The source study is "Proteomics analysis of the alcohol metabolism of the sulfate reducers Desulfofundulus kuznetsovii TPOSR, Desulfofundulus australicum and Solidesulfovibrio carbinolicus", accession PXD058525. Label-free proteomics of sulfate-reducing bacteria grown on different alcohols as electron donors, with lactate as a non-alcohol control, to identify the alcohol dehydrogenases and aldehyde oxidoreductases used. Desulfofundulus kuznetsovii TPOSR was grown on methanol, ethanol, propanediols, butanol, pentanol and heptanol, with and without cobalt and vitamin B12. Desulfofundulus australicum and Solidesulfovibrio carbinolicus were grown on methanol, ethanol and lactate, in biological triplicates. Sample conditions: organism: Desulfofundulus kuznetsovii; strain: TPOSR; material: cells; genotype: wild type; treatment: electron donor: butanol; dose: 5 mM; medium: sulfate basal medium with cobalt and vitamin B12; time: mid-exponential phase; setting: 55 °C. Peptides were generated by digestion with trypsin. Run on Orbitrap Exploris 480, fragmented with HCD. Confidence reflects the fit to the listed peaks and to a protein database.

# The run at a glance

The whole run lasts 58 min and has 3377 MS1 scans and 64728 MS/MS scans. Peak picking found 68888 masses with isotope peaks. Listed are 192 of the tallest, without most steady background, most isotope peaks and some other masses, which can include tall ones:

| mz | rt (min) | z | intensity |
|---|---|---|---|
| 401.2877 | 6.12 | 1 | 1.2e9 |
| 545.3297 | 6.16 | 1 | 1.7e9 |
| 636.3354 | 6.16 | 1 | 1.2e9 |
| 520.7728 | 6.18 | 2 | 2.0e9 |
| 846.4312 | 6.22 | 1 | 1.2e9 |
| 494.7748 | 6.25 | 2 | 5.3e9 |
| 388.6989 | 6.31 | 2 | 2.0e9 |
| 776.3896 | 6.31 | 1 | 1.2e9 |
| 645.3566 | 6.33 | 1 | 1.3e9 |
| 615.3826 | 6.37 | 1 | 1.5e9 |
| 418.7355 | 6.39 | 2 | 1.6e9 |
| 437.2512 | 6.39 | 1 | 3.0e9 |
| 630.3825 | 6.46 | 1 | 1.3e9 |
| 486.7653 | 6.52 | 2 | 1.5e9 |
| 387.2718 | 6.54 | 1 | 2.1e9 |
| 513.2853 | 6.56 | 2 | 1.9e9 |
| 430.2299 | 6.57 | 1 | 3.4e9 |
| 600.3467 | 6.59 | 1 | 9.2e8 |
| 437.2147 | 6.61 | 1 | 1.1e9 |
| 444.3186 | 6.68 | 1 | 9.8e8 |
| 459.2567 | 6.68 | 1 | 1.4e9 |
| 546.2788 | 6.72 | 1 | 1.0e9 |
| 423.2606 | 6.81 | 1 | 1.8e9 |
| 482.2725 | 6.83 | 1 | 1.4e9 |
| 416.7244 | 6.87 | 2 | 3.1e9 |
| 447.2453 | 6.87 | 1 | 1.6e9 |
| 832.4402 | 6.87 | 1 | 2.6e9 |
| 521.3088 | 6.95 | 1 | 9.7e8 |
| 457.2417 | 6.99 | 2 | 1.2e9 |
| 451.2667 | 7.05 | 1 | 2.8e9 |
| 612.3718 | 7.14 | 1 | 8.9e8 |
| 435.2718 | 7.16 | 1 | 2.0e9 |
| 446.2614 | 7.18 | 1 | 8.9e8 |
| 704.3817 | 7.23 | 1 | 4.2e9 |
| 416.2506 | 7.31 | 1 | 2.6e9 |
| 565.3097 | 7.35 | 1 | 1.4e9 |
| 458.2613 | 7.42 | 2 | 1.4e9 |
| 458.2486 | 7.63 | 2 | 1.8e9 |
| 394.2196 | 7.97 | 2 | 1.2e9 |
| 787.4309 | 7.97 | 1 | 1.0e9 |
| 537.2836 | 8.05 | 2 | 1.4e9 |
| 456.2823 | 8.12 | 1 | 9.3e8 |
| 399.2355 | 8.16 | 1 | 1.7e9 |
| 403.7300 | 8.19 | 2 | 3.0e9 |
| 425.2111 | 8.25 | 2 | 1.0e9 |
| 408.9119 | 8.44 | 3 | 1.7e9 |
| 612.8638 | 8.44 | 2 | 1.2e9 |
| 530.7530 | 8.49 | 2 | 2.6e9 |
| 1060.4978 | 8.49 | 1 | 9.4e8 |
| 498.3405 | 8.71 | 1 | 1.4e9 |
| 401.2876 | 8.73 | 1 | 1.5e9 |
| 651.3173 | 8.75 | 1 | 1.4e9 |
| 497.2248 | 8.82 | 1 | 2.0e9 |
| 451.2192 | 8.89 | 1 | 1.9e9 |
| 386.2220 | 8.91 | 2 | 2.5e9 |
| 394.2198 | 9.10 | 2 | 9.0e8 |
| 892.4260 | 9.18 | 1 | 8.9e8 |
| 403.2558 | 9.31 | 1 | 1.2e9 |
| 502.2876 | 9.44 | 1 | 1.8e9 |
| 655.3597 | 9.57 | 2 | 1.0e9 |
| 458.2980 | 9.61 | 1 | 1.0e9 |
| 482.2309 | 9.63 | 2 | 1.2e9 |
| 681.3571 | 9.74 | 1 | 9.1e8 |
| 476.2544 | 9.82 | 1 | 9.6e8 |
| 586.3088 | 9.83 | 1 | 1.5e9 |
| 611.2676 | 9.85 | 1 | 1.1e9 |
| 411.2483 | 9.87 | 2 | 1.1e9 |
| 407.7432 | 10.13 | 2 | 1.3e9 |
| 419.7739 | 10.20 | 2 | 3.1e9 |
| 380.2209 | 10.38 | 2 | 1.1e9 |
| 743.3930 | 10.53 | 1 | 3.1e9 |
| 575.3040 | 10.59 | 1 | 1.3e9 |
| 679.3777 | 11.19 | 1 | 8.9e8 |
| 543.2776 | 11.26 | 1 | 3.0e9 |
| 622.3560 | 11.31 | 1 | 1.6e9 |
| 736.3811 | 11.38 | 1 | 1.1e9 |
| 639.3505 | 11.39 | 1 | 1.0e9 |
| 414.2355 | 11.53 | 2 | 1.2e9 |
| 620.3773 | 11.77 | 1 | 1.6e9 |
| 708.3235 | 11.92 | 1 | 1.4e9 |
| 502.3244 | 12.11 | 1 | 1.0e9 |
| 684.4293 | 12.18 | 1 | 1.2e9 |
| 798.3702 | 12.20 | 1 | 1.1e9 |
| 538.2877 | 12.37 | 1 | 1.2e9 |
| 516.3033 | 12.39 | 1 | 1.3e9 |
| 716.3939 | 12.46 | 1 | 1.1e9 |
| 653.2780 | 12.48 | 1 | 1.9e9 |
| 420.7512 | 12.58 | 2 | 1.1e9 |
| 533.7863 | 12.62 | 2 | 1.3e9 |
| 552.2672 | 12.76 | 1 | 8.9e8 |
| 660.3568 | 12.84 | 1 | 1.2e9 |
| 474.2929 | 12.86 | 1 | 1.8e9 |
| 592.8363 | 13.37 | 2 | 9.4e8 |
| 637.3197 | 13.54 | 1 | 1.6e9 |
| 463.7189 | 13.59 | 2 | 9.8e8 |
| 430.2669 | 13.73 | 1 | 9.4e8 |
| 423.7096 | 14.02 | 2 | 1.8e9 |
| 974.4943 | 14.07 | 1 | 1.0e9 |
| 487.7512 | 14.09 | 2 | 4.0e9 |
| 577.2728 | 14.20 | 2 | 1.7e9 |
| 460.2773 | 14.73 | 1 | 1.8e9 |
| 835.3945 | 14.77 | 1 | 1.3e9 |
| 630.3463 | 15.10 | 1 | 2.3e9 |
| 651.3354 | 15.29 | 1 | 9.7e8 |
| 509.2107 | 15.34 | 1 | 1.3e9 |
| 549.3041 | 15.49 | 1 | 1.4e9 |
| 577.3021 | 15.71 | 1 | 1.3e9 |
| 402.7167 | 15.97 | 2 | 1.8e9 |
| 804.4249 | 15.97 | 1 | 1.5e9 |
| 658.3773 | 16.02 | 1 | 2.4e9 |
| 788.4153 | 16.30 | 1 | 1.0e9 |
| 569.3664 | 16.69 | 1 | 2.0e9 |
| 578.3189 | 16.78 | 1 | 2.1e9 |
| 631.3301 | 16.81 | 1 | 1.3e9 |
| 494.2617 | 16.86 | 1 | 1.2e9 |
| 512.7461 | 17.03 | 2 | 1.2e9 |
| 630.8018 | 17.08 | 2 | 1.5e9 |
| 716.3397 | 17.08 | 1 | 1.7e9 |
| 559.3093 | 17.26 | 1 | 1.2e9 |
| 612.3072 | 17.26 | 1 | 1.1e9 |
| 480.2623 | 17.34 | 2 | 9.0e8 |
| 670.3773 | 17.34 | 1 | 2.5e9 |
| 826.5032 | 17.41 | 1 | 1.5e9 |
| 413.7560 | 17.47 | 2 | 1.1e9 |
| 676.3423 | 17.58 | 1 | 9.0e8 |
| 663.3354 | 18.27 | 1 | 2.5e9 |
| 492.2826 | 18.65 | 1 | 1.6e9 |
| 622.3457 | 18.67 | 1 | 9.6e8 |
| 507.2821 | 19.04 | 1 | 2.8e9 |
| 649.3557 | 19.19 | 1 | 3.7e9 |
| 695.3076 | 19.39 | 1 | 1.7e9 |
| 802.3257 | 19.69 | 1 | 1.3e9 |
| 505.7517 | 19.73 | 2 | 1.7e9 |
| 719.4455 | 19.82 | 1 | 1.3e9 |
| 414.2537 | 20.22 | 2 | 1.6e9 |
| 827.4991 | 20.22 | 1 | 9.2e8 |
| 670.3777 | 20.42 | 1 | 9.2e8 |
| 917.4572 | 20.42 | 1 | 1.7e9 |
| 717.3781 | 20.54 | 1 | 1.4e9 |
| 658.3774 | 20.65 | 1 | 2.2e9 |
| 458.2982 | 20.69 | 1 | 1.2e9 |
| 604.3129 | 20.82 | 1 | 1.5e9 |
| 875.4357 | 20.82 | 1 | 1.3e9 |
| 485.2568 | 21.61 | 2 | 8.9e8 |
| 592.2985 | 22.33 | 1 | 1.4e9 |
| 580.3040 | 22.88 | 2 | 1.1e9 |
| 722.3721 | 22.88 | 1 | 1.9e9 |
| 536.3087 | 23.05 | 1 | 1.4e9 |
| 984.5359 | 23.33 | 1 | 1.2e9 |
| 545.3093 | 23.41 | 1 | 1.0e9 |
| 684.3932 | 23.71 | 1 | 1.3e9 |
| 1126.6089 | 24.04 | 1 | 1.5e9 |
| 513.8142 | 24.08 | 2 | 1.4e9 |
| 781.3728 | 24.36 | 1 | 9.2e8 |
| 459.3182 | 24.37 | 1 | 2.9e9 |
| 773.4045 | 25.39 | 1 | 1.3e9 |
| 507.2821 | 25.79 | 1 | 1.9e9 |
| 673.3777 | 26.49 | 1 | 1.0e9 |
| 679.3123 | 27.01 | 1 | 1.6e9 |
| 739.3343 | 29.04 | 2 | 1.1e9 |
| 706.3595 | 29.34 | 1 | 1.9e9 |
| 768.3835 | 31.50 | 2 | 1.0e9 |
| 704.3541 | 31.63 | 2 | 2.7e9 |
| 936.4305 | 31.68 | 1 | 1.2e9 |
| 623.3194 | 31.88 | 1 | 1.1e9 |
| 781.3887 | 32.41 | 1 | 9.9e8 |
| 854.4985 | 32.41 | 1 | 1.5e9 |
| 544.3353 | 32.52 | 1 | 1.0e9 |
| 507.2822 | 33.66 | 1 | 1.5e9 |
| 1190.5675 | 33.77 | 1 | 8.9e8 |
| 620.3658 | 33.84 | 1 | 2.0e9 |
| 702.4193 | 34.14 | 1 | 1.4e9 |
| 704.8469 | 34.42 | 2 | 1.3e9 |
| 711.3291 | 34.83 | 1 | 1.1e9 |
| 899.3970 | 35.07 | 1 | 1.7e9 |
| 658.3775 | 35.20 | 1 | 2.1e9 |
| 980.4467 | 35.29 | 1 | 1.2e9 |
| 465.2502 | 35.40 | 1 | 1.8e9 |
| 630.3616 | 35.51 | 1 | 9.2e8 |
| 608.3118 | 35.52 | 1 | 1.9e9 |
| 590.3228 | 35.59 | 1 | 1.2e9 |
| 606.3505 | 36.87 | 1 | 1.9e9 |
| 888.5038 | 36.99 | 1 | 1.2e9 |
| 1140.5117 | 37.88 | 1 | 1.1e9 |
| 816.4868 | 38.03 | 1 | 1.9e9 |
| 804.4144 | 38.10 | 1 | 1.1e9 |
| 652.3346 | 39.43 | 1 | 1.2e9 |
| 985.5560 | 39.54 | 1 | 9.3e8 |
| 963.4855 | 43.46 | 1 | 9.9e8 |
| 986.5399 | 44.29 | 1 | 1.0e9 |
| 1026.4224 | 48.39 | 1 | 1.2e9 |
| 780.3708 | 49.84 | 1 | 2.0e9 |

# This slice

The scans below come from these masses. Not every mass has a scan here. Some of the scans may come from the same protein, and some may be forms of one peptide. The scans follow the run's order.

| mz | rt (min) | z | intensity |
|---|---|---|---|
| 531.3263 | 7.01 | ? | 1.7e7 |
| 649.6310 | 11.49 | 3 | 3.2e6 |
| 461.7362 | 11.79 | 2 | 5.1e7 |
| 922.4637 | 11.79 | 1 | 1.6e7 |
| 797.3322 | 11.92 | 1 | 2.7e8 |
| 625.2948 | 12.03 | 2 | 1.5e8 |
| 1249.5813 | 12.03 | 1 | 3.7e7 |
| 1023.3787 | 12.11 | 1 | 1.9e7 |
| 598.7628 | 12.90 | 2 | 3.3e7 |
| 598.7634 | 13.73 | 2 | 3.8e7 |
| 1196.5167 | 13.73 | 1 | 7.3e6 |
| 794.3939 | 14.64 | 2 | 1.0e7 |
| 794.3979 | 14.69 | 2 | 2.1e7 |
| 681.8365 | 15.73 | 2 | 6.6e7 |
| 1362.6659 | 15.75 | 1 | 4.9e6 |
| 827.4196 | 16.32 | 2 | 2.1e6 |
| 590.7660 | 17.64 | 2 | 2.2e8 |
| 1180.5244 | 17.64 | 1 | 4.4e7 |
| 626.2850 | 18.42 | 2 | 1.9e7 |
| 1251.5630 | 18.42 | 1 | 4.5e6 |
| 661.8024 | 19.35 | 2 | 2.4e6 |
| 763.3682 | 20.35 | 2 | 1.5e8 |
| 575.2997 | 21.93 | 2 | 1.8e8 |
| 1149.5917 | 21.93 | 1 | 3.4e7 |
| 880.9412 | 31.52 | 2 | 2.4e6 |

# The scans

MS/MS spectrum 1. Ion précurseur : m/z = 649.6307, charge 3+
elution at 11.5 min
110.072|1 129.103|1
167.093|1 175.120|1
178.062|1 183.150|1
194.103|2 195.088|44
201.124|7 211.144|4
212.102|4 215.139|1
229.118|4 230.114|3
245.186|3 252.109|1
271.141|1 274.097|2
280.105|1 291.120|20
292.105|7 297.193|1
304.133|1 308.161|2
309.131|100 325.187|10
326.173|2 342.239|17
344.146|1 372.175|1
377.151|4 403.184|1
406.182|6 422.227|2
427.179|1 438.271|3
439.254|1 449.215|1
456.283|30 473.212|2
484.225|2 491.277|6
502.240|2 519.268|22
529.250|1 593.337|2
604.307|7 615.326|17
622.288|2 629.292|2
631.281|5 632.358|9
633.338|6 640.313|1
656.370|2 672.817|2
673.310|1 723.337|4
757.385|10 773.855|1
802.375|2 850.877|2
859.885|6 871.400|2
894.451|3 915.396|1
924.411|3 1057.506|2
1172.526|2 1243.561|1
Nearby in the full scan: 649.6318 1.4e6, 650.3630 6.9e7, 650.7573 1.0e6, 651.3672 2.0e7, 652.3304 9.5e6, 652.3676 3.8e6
Matched peaks: 757.39 is y(6), 201.12 is a(2), 859.89 is y(15)++, 723.34 is y(12)++, 229.12 is b(2), 894.45 is y(7), 924.41 is y(16)++, 802.38 is y(14)++, 1057.51 is y(8), 672.82 is y(11)++, 622.29 is y(10)++, 1172.53 is y(9), 850.88 is y(15)-H2O++, 915.40 is y(16)-H2O++, 110.07 is immonium H, 1243.56 is y(10), 175.12 is y(1), 344.15 is b(3), 773.86 is y(13)++, 529.25 is y(8)++
Proposed peptide: VEDGTTTADYHPEEINR
How sure: 90%

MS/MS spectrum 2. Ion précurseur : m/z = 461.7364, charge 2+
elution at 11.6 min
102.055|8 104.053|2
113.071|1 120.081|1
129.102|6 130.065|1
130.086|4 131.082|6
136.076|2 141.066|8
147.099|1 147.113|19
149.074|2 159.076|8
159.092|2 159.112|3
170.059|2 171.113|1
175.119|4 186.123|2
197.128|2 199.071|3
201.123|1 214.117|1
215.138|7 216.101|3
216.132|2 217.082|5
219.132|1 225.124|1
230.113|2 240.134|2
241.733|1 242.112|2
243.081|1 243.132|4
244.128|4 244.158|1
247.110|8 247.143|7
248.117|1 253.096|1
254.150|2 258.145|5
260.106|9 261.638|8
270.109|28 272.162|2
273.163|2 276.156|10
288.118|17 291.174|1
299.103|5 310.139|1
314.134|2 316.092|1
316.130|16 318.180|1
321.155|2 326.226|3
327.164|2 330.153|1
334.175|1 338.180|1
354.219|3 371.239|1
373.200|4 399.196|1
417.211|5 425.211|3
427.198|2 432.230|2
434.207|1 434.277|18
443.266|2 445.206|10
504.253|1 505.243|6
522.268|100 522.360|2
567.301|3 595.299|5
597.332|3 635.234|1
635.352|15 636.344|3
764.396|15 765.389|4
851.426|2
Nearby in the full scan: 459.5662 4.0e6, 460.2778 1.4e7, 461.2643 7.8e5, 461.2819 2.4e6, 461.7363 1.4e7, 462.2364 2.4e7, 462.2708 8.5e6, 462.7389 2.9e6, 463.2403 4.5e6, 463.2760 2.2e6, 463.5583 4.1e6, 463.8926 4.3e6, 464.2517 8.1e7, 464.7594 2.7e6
Matched peaks: 522.27 is y(4), 270.11 is b(3)-H2O, 288.12 is b(3), 635.35 is y(5), 764.40 is y(6), 159.08 is b(2), 102.06 is immonium E, 261.64 is y(4)++, 141.07 is b(2)-H2O, 215.14 is int EI-CO, 131.08 is a(2), 505.24 is y(4)-NH3, 417.21 is y(7)-H2O++, 217.08 is int SE, 175.12 is y(1), 243.13 is int EI, 425.21 is y(3), 199.07 is int SE-H2O, 136.08 is immonium Y, 321.16 is y(2)-NH3, 851.43 is y(7), 504.25 is y(4)-H2O, 225.12 is int EI-H2O, 338.18 is y(2), 318.18 is y(5)++
Proposed peptide: ASEIPSYR
How sure: 99%

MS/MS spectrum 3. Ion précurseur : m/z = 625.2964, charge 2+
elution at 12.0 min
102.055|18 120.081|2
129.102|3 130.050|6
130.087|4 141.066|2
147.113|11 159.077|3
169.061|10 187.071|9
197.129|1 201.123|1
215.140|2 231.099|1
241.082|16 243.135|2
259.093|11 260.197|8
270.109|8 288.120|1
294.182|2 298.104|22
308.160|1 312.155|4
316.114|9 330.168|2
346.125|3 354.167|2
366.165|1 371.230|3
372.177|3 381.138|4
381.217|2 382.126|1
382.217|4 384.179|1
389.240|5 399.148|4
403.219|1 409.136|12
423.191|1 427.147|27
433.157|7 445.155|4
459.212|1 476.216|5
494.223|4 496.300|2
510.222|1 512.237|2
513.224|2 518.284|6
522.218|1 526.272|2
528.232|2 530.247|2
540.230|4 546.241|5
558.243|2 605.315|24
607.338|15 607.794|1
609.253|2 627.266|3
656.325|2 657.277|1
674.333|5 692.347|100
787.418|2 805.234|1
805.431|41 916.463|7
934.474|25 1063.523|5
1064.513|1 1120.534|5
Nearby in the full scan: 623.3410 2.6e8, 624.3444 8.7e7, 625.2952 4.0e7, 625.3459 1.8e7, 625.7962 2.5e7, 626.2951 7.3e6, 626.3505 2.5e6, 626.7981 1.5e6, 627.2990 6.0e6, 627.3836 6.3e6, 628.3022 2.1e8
Matched peaks: 692.35 is y(6), 805.43 is y(7), 427.15 is b(4)-H2O, 934.47 is y(8), 605.32 is y(5), 298.10 is b(3)-H2O, 102.06 is a(1), 241.08 is int EE-H2O, 147.11 is y(1), 259.09 is int EE, 169.06 is b(2)-H2O, 316.11 is b(3), 187.07 is b(2), 260.20 is y(2), 433.16 is int SSEE, 916.46 is y(8)-H2O, 518.28 is y(4), 1120.53 is y(10), 1063.52 is y(9), 674.33 is y(6)-H2O, 389.24 is y(3), 445.16 is b(4), 540.23 is b(5)-H2O, 312.16 is int ELS-H2O, 130.09 is y(1)-NH3, 129.10 is y(1)-H2O, 627.27 is b(6)-H2O, 346.13 is int SEE, 372.18 is int EEL, 159.08 is a(2), 371.23 is y(3)-H2O, 243.14 is int EL, 530.25 is a(5), 330.17 is int ELS, 354.17 is int EEL-H2O, 787.42 is y(7)-H2O, 215.14 is int EL-CO, 558.24 is b(5), 403.22 is y(7)++, 288.12 is a(3), 459.21 is int EELS, 231.10 is int EE-CO, 201.12 is int LS
Proposed peptide: EGEELSSEEIK
How sure: 99%

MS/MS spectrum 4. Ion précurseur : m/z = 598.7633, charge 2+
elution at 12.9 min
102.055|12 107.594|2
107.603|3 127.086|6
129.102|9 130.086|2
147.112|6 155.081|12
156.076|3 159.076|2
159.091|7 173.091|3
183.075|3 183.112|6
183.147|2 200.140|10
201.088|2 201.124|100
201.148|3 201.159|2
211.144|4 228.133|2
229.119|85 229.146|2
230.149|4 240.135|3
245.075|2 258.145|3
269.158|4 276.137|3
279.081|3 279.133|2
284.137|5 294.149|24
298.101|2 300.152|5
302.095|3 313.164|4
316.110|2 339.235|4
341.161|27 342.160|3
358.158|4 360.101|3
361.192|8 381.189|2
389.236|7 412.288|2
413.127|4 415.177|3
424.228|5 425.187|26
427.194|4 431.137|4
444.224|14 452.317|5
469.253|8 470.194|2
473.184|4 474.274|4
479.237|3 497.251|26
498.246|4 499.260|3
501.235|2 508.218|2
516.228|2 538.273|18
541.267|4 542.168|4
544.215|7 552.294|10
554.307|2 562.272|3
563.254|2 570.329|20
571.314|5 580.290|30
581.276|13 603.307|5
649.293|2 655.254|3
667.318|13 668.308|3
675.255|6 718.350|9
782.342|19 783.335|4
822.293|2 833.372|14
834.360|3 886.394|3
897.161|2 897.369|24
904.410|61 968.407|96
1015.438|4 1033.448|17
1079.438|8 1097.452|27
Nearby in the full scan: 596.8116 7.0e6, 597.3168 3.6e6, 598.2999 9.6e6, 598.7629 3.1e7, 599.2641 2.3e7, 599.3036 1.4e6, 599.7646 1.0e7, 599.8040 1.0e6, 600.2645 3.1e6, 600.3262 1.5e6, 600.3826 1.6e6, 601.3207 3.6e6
Matched peaks: 201.12 is a(2), 968.41 is y(8), 229.12 is b(2), 904.41 is y(8)-CH4SO, 1097.45 is y(9), 425.19 is y(3), 897.37 is y(7), 294.15 is y(2), 782.34 is y(6), 538.27 is y(4), 1033.45 is y(9)-CH4SO, 833.37 is y(7)-CH4SO, 667.32 is y(5), 102.06 is immonium E, 129.10 is y(1)-H2O, 1079.44 is y(9)-H2O, 361.19 is y(3)-CH4SO, 147.11 is y(1), 300.15 is b(3), 230.15 is y(2)-CH4SO, 474.27 is y(4)-CH4SO, 473.18 is int DDEL, 183.08 is int EA-H2O, 276.14 is y(2)-H2O, 173.09 is int EA-CO, 360.10 is int DDE, 415.18 is b(4), 279.08 is int MM(+15.99), 201.09 is int EA, 130.09 is y(1)-NH3, 245.08 is int DE
Proposed peptide: VEADDELMM(+15.99)K
How sure: 99%

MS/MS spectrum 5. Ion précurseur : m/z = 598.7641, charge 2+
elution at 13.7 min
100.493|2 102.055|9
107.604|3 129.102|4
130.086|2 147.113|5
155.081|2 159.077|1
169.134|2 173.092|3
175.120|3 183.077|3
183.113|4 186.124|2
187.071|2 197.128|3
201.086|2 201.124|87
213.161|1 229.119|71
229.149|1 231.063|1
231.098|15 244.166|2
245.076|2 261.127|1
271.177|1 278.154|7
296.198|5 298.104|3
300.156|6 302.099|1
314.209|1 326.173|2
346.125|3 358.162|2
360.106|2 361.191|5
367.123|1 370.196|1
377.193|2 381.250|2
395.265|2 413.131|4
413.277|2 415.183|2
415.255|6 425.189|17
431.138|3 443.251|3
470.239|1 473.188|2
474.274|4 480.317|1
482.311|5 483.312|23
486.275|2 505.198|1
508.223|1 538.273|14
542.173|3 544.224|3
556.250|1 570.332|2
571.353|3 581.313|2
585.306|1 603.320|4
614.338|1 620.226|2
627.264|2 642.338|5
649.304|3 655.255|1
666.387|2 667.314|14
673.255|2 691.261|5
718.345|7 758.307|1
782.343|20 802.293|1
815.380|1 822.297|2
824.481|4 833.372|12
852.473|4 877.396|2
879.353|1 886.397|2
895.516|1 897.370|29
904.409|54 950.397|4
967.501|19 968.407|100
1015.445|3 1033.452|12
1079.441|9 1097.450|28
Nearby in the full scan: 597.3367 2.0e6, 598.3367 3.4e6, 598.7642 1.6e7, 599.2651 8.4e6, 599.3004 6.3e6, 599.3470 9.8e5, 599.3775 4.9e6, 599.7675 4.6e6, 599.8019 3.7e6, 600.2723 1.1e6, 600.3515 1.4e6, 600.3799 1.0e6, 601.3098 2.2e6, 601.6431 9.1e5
The same precursor as scan 4. A modification may sit on another residue here, which would move the fragments between the two sites. Shared peaks include scan 4's y(1), y(3), y(4), y(5), y(6), y(7), y(8) and y(9).
Matched peaks: 968.41 is y(8), 201.12 is a(2), 229.12 is b(2), 904.41 is y(8)-CH4SO, 897.37 is y(7), 1097.45 is y(9), 782.34 is y(6), 425.19 is y(3), 538.27 is y(4), 667.31 is y(5), 833.37 is y(7)-CH4SO, 1033.45 is y(9)-CH4SO, 102.06 is immonium E, 1079.44 is y(9)-H2O, 278.15 is y(2), 718.35 is y(6)-CH4SO, 300.16 is b(3), 361.19 is y(3)-CH4SO, 147.11 is y(1), 950.40 is y(8)-H2O, 129.10 is y(1)-H2O, 474.27 is y(4)-CH4SO, 603.32 is y(5)-CH4SO, 431.14 is int EADD, 173.09 is int EA-CO, 649.30 is y(5)-H2O, 183.08 is int EA-H2O, 187.07 is int AD, 360.11 is int DDE, 473.19 is int DDEL, 201.09 is int EA, 245.08 is int DE, 415.18 is b(4), 130.09 is y(1)-NH3, 358.16 is int DEL, 302.10 is int ADD, 879.35 is y(7)-H2O, 231.06 is int DD, 261.13 is y(2)-NH3, 159.08 is int AD-CO, 505.20 is int DELM(+15.99)
Proposed peptide: VEADDELM(+15.99)MK
How sure: 98%

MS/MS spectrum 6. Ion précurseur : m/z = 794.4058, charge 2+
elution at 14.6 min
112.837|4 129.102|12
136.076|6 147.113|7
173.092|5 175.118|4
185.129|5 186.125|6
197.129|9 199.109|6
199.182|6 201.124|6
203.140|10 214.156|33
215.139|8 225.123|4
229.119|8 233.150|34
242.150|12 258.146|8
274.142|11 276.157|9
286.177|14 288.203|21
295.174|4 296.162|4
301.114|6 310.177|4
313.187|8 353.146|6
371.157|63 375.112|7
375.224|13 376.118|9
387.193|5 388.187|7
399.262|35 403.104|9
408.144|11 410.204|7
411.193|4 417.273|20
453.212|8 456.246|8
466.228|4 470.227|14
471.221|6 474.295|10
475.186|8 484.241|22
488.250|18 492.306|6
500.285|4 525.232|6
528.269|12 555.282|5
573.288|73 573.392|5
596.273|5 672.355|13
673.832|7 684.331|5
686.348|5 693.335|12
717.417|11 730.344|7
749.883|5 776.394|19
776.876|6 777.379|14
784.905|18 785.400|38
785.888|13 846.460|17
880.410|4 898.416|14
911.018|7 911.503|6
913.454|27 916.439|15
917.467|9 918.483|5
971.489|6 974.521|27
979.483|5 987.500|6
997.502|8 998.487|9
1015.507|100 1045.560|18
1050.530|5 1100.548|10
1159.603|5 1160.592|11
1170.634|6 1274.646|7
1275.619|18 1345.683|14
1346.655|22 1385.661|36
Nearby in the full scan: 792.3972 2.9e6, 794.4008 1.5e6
Matched peaks: 1015.51 is b(10), 573.29 is y(6), 371.16 is int PTGD, 785.40 is parent-H2O++, 1385.66 is b(14), 484.24 is int PTGDI, 488.25 is b(5), 916.44 is b(9), 898.42 is b(9)-H2O, 785.89 is parent-NH3++, 672.36 is y(7), 528.27 is int PTTEV, 693.34 is b(14)++, 1100.55 is y(11), 203.14 is y(2), 998.49 is b(10)-NH3, 997.50 is b(10)-H2O, 471.22 is b(5)-NH3, 186.13 is b(2), 185.13 is y(2)-H2O, 749.88 is b(15)++, 387.19 is b(4), 686.35 is b(7), 555.28 is y(6)-H2O, 684.33 is b(14)-H2O++
Proposed peptide: GKNSTPTTEVPTGDIA
How sure: 90%

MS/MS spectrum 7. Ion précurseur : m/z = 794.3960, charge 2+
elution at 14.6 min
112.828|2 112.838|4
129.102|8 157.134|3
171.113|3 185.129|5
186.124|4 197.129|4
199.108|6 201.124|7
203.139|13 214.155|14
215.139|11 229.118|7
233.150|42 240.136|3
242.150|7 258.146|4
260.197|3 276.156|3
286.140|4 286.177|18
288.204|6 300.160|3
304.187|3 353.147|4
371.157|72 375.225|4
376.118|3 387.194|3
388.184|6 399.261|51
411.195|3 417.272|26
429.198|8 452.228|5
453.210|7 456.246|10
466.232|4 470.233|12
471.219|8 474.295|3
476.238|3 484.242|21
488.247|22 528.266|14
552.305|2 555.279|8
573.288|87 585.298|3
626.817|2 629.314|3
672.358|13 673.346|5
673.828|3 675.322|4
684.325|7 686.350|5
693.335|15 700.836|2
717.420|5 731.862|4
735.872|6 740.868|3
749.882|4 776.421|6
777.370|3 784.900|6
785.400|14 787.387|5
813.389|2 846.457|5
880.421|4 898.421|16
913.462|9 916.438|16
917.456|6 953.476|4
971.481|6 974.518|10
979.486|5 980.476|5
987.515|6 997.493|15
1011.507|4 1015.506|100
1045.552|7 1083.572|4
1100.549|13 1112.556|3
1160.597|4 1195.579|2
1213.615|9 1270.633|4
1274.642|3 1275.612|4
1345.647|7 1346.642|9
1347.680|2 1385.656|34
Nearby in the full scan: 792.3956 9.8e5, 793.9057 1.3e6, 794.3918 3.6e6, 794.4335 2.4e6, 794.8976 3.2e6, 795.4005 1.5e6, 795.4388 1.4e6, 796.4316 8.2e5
Same precursor as scan 6 and at about the same time. The peaks in common include scan 6's b(10), b(14), b(14)++, b(15)++, y(2), y(6), y(7) and y(11).
Matched peaks: 1015.51 is b(10), 573.29 is y(6), 371.16 is int PTGD, 1385.66 is b(14), 488.25 is b(5), 484.24 is int PTGDI, 898.42 is b(9)-H2O, 916.44 is b(9), 693.34 is b(14)++, 997.49 is b(10)-H2O, 528.27 is int PTTEV, 785.40 is parent-H2O++, 203.14 is y(2), 672.36 is y(7), 1100.55 is y(11), 470.23 is b(5)-H2O, 1213.62 is b(12), 471.22 is b(5)-NH3, 429.20 is int PTTE, 555.28 is y(6)-H2O, 229.12 is int EV, 684.33 is b(14)-H2O++, 201.12 is int EV-CO, 987.52 is a(10), 199.11 is int TP, 787.39 is b(8), 686.35 is b(7), 185.13 is y(2)-H2O, 286.14 is int STP, 1270.63 is b(13), 749.88 is b(15)++, 186.12 is b(2), 197.13 is int VP, 1112.56 is b(11), 387.19 is b(4), 300.16 is y(3)-H2O, 171.11 is int TP-CO, 740.87 is b(15)-H2O++, 476.24 is y(5), 585.30 is b(6), 626.82 is b(13)-H2O++, 1195.58 is b(12)-H2O
Proposed peptide: GKNSTPTTEVPTGDIA
How sure: 99%

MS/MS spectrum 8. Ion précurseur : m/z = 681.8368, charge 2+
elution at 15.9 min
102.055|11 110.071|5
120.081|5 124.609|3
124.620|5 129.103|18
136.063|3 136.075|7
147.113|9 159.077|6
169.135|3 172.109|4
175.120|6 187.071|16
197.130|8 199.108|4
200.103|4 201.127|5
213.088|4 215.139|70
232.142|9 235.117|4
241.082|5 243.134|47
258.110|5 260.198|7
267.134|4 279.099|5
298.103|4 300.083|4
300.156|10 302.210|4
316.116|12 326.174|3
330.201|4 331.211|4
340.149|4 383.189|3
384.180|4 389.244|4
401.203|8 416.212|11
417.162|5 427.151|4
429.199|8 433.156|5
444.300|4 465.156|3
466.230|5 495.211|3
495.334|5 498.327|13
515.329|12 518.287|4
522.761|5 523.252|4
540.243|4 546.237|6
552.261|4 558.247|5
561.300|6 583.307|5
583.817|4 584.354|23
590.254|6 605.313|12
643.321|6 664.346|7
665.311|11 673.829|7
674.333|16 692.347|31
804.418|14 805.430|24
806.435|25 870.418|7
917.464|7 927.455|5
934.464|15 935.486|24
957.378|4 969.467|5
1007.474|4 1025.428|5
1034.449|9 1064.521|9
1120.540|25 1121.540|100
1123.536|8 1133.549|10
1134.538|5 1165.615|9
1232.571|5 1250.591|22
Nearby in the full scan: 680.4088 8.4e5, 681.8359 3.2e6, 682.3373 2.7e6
Compared with scan 3, the neutral mass is about 113.08 Da heavier. Shared peaks include that scan's y(2), y(3), y(4), y(5), y(6), y(7), y(8) and y(10). Shifted by that mass: that scan's b(2) to 300.16 (b(3) here), b(3) to 429.20 (b(4) here), b(4) to 558.25 (b(5) here).
Matched peaks: 215.14 is a(2), 243.13 is b(2), 692.35 is y(6), 1120.54 is y(10), 806.44 is y(7) isotope, 805.43 is y(7), 129.10 is y(1)-H2O, 674.33 is y(6)-H2O, 934.46 is y(8), 605.31 is y(5), 316.12 is int EGE, 102.06 is immonium E, 300.16 is b(3), 147.11 is y(1), 429.20 is b(4), 401.20 is a(4), 260.20 is y(2), 558.25 is b(5), 433.16 is int SSEE, 298.10 is int EGE-H2O, 389.24 is y(3), 552.26 is y(10)-NH3++, 518.29 is y(4), 523.25 is y(9)-H2O++
Proposed peptide: LEGEELSSEEIK
How sure: 99%

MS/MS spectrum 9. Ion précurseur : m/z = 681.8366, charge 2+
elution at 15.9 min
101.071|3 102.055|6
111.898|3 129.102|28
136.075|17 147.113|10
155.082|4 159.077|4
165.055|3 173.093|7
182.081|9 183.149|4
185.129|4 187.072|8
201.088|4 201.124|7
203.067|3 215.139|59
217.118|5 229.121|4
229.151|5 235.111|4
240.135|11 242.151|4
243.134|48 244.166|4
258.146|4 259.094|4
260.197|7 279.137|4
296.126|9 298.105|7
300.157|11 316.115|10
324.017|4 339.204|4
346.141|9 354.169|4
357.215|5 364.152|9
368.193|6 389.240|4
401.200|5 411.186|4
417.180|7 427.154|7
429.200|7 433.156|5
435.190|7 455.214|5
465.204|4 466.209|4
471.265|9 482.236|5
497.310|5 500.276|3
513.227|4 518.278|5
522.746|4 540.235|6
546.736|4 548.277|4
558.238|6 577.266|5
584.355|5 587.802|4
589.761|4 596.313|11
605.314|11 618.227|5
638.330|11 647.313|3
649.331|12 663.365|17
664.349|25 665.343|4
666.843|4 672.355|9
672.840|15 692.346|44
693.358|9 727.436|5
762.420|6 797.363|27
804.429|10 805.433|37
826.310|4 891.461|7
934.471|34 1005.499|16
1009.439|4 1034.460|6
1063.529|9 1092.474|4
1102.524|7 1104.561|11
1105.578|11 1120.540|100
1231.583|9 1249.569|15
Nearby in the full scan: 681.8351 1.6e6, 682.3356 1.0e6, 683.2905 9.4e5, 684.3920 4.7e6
Same precursor as scan 8 and at about the same time. Shared peaks include scan 8's y(2), y(3), y(4), y(5), y(6), y(7), y(8) and y(10).
Matched peaks: 1120.54 is y(10), 215.14 is a(2), 243.13 is b(2), 692.35 is y(6), 805.43 is y(7), 934.47 is y(8), 129.10 is y(1)-H2O, 1249.57 is y(11), 672.84 is parent-H2O++, 605.31 is y(5), 300.16 is b(3), 316.12 is int EGE, 147.11 is y(1), 1231.58 is y(11)-H2O, 1063.53 is y(9), 187.07 is int EG, 429.20 is b(4), 201.12 is int LS, 260.20 is y(2), 1102.52 is y(10)-H2O, 298.11 is int EGE-H2O, 558.24 is b(5), 540.24 is b(5)-H2O, 102.06 is immonium E, 518.28 is y(4), 433.16 is int SSEE, 389.24 is y(3), 159.08 is int EG-CO, 259.09 is int EE, 411.19 is b(4)-H2O, 500.28 is y(4)-H2O
Proposed peptide: LEGEELSSEEIK
How sure: 99%

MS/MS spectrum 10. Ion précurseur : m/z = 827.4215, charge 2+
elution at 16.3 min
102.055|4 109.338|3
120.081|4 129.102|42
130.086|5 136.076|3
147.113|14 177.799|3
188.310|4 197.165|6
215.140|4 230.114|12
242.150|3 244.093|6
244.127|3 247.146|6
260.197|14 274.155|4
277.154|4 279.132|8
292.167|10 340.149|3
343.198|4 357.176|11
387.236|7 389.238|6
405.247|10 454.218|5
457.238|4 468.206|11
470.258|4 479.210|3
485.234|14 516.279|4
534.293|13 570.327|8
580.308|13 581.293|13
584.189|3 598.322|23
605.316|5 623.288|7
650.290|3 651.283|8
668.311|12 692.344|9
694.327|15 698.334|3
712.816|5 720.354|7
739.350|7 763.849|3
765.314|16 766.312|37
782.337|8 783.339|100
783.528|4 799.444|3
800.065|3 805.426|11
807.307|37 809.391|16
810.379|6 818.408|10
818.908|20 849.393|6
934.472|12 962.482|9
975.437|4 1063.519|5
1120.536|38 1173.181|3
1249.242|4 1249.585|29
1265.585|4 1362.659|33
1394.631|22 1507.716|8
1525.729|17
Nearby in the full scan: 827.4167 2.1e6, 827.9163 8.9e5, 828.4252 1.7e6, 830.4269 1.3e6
Against scan 8, the neutral mass is about 291.17 Da heavier. Shared peaks include that scan's y(1), y(2), y(3), y(5), y(6), y(7), y(8) and y(10). Shifted by that mass: scan 8's b(2) to 534.29 (b(4) here), b(4) to 720.35 (b(6) here).
Matched peaks: 129.10 is y(1)-H2O, 1120.54 is y(10), 1362.66 is y(12), 1249.59 is y(11), 1394.63 is b(12), 818.91 is parent-NH3++, 1525.73 is y(13), 260.20 is y(2), 147.11 is y(1), 534.29 is b(4), 934.47 is y(8), 805.43 is y(7), 292.17 is b(2), 818.41 is parent-H2O++, 405.25 is b(3), 692.34 is y(6), 962.48 is b(8), 1507.72 is b(13), 387.24 is b(3)-H2O, 720.35 is b(6), 849.39 is b(7), 389.24 is y(3), 130.09 is y(1)-NH3, 1063.52 is y(9), 605.32 is y(5), 1265.59 is b(11), 102.06 is immonium E, 274.16 is b(2)-H2O, 516.28 is b(4)-H2O, 136.08 is immonium Y
Proposed peptide: KYLEGEELSSEEIK
How sure: 90%

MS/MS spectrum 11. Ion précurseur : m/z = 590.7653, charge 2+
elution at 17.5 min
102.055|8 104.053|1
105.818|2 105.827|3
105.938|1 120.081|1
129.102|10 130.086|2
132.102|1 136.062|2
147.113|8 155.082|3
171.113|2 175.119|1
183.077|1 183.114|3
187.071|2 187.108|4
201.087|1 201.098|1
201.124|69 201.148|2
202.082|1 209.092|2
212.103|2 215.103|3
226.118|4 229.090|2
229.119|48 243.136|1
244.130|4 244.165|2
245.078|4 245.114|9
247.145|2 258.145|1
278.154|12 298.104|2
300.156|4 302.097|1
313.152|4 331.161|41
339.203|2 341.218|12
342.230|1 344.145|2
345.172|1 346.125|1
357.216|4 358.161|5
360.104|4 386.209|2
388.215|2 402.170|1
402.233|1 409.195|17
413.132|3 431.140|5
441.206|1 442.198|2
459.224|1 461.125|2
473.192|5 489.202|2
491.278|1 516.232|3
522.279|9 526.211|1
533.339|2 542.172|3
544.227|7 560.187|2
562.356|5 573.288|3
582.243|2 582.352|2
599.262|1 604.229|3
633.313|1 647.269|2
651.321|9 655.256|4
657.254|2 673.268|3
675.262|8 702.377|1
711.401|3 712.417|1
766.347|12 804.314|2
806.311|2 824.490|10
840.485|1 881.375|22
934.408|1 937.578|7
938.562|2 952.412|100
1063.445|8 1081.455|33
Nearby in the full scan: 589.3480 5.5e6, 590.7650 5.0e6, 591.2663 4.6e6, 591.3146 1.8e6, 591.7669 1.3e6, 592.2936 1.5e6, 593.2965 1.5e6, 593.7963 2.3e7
Compared with scan 4, this peptide measures about 16.00 Da lighter. Shared peaks include scan 4's b(2), b(3) and y(1). Shifted by that mass: scan 4's y(2) to 278.15, y(3) to 409.20, y(4) to 522.28, y(5) to 651.32, y(6) to 766.35.
Matched peaks: 952.41 is y(8), 201.12 is a(2), 229.12 is b(2), 1081.46 is y(9), 881.38 is y(7), 409.20 is y(3), 766.35 is y(6), 278.15 is y(2), 129.10 is y(1)-H2O, 522.28 is y(4), 651.32 is y(5), 1063.45 is y(9)-H2O, 102.06 is immonium E, 147.11 is y(1), 473.19 is int DDEL, 358.16 is int DEL, 431.14 is int EADD, 300.16 is b(3), 245.08 is int DE, 360.10 is int DDE, 130.09 is y(1)-NH3, 489.20 is int DELM, 187.07 is int AD, 104.05 is immonium M, 243.14 is int EL, 633.31 is y(5)-H2O, 201.09 is int EA, 183.08 is int EA-H2O, 934.41 is y(8)-H2O, 302.10 is int ADD
Proposed peptide: VEADDELMMK
How sure: 99%

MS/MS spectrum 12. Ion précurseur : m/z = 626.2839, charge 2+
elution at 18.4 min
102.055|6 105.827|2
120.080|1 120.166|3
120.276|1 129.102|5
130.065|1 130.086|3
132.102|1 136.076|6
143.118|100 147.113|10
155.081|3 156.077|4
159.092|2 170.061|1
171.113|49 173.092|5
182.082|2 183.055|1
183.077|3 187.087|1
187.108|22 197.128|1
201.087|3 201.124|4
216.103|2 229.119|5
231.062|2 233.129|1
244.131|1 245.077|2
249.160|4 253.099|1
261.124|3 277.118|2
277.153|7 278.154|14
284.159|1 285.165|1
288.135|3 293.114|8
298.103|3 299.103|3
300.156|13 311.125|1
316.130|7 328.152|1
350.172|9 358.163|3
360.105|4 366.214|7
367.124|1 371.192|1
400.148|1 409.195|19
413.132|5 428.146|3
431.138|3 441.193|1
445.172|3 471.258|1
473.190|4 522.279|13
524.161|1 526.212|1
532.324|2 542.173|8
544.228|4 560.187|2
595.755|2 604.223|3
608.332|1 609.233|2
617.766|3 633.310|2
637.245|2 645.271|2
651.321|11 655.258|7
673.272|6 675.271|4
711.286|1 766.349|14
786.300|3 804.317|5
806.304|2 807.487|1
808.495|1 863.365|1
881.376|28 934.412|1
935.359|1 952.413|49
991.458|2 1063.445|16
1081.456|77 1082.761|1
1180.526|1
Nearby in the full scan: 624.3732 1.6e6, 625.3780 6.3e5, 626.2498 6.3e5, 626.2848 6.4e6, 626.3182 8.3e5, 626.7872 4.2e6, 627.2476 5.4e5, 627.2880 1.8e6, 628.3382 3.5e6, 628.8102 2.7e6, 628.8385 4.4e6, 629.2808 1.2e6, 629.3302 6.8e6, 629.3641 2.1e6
Compared with scan 11, the neutral mass is about 71.04 Da heavier. Recurring here: scan 11's y(2), y(3), y(4), y(5), y(6), y(7), y(8) and y(9). Moved by the same mass: that scan's b(2) to 300.16 (b(3) here), b(3) to 371.19 (b(4) here).
Matched peaks: 143.12 is a(2), 1081.46 is y(9), 171.11 is b(2), 952.41 is y(8), 881.38 is y(7), 409.20 is y(3), 1063.45 is y(9)-H2O, 766.35 is y(6), 278.15 is y(2), 300.16 is b(3), 522.28 is y(4), 651.32 is y(5), 147.11 is y(1), 102.06 is immonium E, 173.09 is int EA-CO, 129.10 is y(1)-H2O, 229.12 is int VE, 473.19 is int DDEL, 201.12 is int VE-CO, 360.11 is int DDE, 261.12 is y(2)-NH3, 183.08 is int EA-H2O, 358.16 is int DEL, 431.14 is int EADD, 130.09 is y(1)-NH3, 617.77 is parent-NH3++, 201.09 is int EA, 633.31 is y(5)-H2O, 231.06 is int DD, 245.08 is int DE, 863.37 is y(7)-H2O, 371.19 is b(4), 1180.53 is y(10), 441.19 is y(7)++
Proposed peptide: AVEADDELMMK
How sure: 99%

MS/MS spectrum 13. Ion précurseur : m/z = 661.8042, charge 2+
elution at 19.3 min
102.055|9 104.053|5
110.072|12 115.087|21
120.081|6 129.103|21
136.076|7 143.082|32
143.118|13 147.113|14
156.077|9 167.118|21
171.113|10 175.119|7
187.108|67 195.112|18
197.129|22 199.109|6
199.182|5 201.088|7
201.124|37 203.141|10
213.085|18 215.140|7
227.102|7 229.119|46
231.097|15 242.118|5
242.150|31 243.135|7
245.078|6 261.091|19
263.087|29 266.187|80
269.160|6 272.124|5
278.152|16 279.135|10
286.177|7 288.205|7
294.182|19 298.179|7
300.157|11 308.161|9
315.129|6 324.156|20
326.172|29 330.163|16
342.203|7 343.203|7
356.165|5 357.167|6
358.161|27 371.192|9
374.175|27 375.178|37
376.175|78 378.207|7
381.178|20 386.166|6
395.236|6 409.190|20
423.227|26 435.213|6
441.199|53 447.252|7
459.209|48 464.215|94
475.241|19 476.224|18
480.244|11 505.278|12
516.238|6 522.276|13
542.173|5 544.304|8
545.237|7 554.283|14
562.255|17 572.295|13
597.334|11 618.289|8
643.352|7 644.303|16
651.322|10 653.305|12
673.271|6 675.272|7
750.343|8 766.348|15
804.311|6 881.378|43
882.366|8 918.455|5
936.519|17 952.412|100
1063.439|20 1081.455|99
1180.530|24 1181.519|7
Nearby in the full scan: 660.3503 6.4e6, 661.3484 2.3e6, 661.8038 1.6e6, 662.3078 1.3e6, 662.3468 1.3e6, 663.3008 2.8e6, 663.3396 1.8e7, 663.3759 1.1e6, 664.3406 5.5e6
Relative to scan 12, the neutral mass is about 71.04 Da heavier. Shared peaks include scan 12's y(3), y(4), y(5), y(6), y(7), y(8), y(9) and y(10). Shifted by that mass: that scan's b(2) to 242.15 (b(3) here), b(3) to 371.19 (b(4) here).
Matched peaks: 952.41 is y(8), 1081.46 is y(9), 376.18 is int LMM, 881.38 is y(7), 143.08 is b(2), 242.15 is b(3), 358.16 is int DEL, 374.18 is int ELM, 1180.53 is y(10), 129.10 is y(1)-H2O, 115.09 is a(2), 1063.44 is y(9)-H2O, 409.19 is y(3), 278.15 is y(2), 766.35 is y(6), 147.11 is y(1), 522.28 is y(4), 300.16 is int AVE, 651.32 is y(5), 102.06 is immonium E, 371.19 is b(4), 104.05 is immonium M, 356.17 is int ELM-H2O
Proposed peptide: AAVEADDELMMK
How sure: 99%

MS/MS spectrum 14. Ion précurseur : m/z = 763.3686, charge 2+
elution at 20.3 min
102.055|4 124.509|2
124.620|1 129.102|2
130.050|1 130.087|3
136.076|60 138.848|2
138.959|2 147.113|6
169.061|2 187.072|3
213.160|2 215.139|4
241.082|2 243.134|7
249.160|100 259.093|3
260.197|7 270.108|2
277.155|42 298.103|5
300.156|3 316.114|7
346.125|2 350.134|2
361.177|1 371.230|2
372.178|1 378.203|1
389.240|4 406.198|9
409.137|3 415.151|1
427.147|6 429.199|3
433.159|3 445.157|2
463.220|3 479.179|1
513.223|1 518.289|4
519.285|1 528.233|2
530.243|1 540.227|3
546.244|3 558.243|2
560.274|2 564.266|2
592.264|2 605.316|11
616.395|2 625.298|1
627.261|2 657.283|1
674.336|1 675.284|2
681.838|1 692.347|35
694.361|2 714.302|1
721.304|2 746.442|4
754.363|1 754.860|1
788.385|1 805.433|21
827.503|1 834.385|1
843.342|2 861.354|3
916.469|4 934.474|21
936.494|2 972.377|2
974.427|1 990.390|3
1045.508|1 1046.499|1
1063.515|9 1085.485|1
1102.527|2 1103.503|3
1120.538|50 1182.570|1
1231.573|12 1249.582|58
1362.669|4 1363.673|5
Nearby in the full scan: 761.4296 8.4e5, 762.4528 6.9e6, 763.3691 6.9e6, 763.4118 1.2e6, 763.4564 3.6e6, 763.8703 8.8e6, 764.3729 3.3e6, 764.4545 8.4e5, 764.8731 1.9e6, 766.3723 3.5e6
Compared with scan 10, this peptide measures about 128.11 Da lighter. Recurring here: scan 10's y(5), y(6), y(7), y(8), y(9), y(10), y(11) and y(12). Moved by the same mass: that scan's b(7) to 721.30 (b(6) here), b(8) to 834.39 (b(7) here).
Matched peaks: 249.16 is a(2), 136.08 is immonium Y, 1249.58 is y(11), 1120.54 is y(10), 277.16 is b(2), 692.35 is y(6), 934.47 is y(8), 805.43 is y(7), 1231.57 is y(11)-H2O, 605.32 is y(5), 1063.52 is y(9), 406.20 is b(3), 316.11 is int EGE, 243.13 is int LE, 260.20 is y(2), 147.11 is y(1), 298.10 is int EGE-H2O, 1363.67 is y(12) isotope, 102.06 is immonium E, 389.24 is y(3), 1362.67 is y(12), 916.47 is y(8)-H2O, 215.14 is int LE-CO, 433.16 is int SSEE, 187.07 is int EG, 463.22 is b(4), 1103.50 is y(10)-NH3, 130.09 is y(1)-NH3, 429.20 is int LEGE, 259.09 is int EE, 300.16 is int LEG, 371.23 is y(3)-H2O, 445.16 is int EGEE, 1102.53 is y(10)-H2O, 592.26 is b(5), 721.30 is b(6), 241.08 is int EE-H2O, 129.10 is y(1)-H2O, 564.27 is a(5), 346.13 is int SEE, 169.06 is int EG-H2O, 754.86 is parent-NH3++, 674.34 is y(6)-H2O, 681.84 is y(12)++, 372.18 is int EEL, 1046.50 is y(9)-NH3, 378.20 is a(3), 834.39 is b(7), 754.36 is parent-H2O++, 625.30 is y(11)++, 1045.51 is y(9)-H2O
Proposed peptide: YLEGEELSSEEIK
How sure: 99%

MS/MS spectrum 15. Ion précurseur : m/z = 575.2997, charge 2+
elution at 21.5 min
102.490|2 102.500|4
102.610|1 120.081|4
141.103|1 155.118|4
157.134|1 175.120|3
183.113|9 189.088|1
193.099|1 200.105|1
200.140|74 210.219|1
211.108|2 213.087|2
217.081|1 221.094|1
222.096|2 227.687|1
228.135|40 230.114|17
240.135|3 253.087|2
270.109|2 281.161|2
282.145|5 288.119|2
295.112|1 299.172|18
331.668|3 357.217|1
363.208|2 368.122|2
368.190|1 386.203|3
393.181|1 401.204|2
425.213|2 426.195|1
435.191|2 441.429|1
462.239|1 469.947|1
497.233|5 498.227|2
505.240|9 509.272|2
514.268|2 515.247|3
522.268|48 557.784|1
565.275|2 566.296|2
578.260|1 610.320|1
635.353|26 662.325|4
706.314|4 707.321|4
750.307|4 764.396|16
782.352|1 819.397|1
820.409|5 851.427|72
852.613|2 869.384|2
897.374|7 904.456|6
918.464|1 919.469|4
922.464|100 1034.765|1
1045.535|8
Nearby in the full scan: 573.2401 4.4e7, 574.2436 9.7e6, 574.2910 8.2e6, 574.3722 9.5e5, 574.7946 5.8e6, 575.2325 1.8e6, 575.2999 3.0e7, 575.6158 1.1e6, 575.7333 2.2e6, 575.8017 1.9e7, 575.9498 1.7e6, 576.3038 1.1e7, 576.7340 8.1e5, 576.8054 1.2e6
Relative to scan 2, this peptide measures about 227.13 Da heavier. The peaks in common include that scan's y(1), y(3), y(4), y(5), y(6) and y(7). Moved by the same mass: scan 2's b(2) to 386.20 (b(4) here), b(3) to 515.25 (b(5) here).
Matched peaks: 922.46 is y(8), 200.14 is a(2), 851.43 is y(7), 522.27 is y(4), 228.14 is b(2), 635.35 is y(5), 299.17 is b(3), 764.40 is y(6), 505.24 is y(4)-NH3, 904.46 is y(8)-H2O, 282.15 is b(3)-NH3, 497.23 is b(5)-H2O, 175.12 is y(1), 386.20 is b(4), 515.25 is b(5), 281.16 is b(3)-H2O, 211.11 is b(2)-NH3, 566.30 is parent-H2O++, 425.21 is y(3), 401.20 is int LASE, 288.12 is int ASE, 509.27 is y(9)-H2O++, 270.11 is int ASE-H2O, 217.08 is int SE, 610.32 is b(6)-H2O, 189.09 is int SE-CO, 368.19 is b(4)-H2O
Proposed peptide: NLASEIPSYR
How sure: 99%

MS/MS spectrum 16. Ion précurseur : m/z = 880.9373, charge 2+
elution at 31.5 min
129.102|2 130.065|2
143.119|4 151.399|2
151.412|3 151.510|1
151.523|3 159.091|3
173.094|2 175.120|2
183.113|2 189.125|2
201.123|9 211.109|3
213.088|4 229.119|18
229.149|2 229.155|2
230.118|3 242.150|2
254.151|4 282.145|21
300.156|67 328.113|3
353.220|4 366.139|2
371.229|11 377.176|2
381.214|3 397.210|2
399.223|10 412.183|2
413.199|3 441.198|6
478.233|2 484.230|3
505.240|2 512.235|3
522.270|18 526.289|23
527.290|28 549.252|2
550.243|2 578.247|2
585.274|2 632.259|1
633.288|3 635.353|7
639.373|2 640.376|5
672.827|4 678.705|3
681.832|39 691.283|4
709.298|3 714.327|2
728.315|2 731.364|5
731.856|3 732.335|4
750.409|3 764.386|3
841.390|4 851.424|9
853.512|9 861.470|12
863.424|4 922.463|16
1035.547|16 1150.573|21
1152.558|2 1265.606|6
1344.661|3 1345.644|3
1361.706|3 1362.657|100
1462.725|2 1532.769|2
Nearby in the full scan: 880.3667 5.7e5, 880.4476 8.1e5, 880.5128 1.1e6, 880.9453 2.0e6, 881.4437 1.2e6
Relative to scan 15, the neutral mass is about 611.28 Da heavier. Shared peaks include scan 15's y(1), y(4), y(5), y(6), y(7) and y(8).
Matched peaks: 1362.66 is y(12), 300.16 is b(3), 681.83 is y(12)++, 282.15 is b(3)-H2O, 1150.57 is y(10), 229.12 is b(2), 522.27 is y(4), 922.46 is y(8), 1035.55 is y(9), 371.23 is a(4), 399.22 is b(4), 201.12 is a(2), 851.42 is y(7), 635.35 is y(5), 441.20 is int PDN(+0.98)L, 1265.61 is y(11), 731.36 is y(13)++, 213.09 is int PD, 672.83 is y(12)-H2O++, 381.21 is b(4)-H2O, 764.39 is y(6), 211.11 is b(2)-H2O, 1344.66 is y(12)-H2O, 328.11 is int PDN(+0.98), 512.24 is int PDN(+0.98)LA, 709.30 is b(7)-NH3, 1345.64 is y(12)-NH3, 1532.77 is y(14), 505.24 is y(4)-NH3, 175.12 is y(1)
Proposed peptide: EVAVPDN(+0.98)LASEIPSYR
How sure: 99%

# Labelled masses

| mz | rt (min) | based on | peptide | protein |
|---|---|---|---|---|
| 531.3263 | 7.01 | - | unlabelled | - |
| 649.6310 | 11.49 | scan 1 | VEDGTTTADYHPEEINR | Elongation factor G (A0A1M6DGA6) |
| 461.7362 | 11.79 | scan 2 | ASEIPSYR | Elongation factor G (A0A1M6DGA6) |
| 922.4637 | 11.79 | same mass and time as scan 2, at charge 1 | ASEIPSYR | Elongation factor G (A0A1M6DGA6) |
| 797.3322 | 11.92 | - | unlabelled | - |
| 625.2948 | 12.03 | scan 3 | EGEELSSEEIK | Elongation factor G (A0A1M6DGA6) |
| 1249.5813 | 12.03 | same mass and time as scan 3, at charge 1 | EGEELSSEEIK | Elongation factor G (A0A1M6DGA6) |
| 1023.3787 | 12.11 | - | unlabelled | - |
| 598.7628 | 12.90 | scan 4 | VEADDELMM(+15.99)K | Elongation factor G (A0A1M6DGA6) |
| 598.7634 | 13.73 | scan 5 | VEADDELM(+15.99)MK | Elongation factor G (A0A1M6DGA6) |
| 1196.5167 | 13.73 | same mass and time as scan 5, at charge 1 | VEADDELM(+15.99)MK | Elongation factor G (A0A1M6DGA6) |
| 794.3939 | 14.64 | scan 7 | GKNSTPTTEVPTGDIA | Elongation factor G (A0A1M6DGA6) |
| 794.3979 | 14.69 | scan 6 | GKNSTPTTEVPTGDIA | Elongation factor G (A0A1M6DGA6) |
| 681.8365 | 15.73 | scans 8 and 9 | LEGEELSSEEIK | Elongation factor G (A0A1M6DGA6) |
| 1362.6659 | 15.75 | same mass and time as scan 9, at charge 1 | LEGEELSSEEIK | Elongation factor G (A0A1M6DGA6) |
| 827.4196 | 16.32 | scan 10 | KYLEGEELSSEEIK | Elongation factor G (A0A1M6DGA6) |
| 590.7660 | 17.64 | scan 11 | VEADDELMMK | Elongation factor G (A0A1M6DGA6) |
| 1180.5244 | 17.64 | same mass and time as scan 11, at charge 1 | VEADDELMMK | Elongation factor G (A0A1M6DGA6) |
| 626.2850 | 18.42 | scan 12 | AVEADDELMMK | Elongation factor G (A0A1M6DGA6) |
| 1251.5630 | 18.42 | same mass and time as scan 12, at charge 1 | AVEADDELMMK | Elongation factor G (A0A1M6DGA6) |
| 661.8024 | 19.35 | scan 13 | AAVEADDELMMK | Elongation factor G (A0A1M6DGA6) |
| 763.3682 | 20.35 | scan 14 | YLEGEELSSEEIK | Elongation factor G (A0A1M6DGA6) |
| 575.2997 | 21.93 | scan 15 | NLASEIPSYR | Elongation factor G (A0A1M6DGA6) |
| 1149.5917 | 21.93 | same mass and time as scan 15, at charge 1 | NLASEIPSYR | Elongation factor G (A0A1M6DGA6) |
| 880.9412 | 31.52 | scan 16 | EVAVPDN(+0.98)LASEIPSYR | Elongation factor G (A0A1M6DGA6) |

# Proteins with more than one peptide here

- Scans 1, 2, 3, 4, 5, 6, 7, 8, 9, 10, 11, 12, 13, 14, 15 and 16: 12 peptides of Elongation factor G (SAMN02745219_00901, A0A1M6DGA6, Desulfofundulus thermosubterraneus). These scans cover residues 42-58, 192-207, 213-237 and 336-351 of its 673 residues.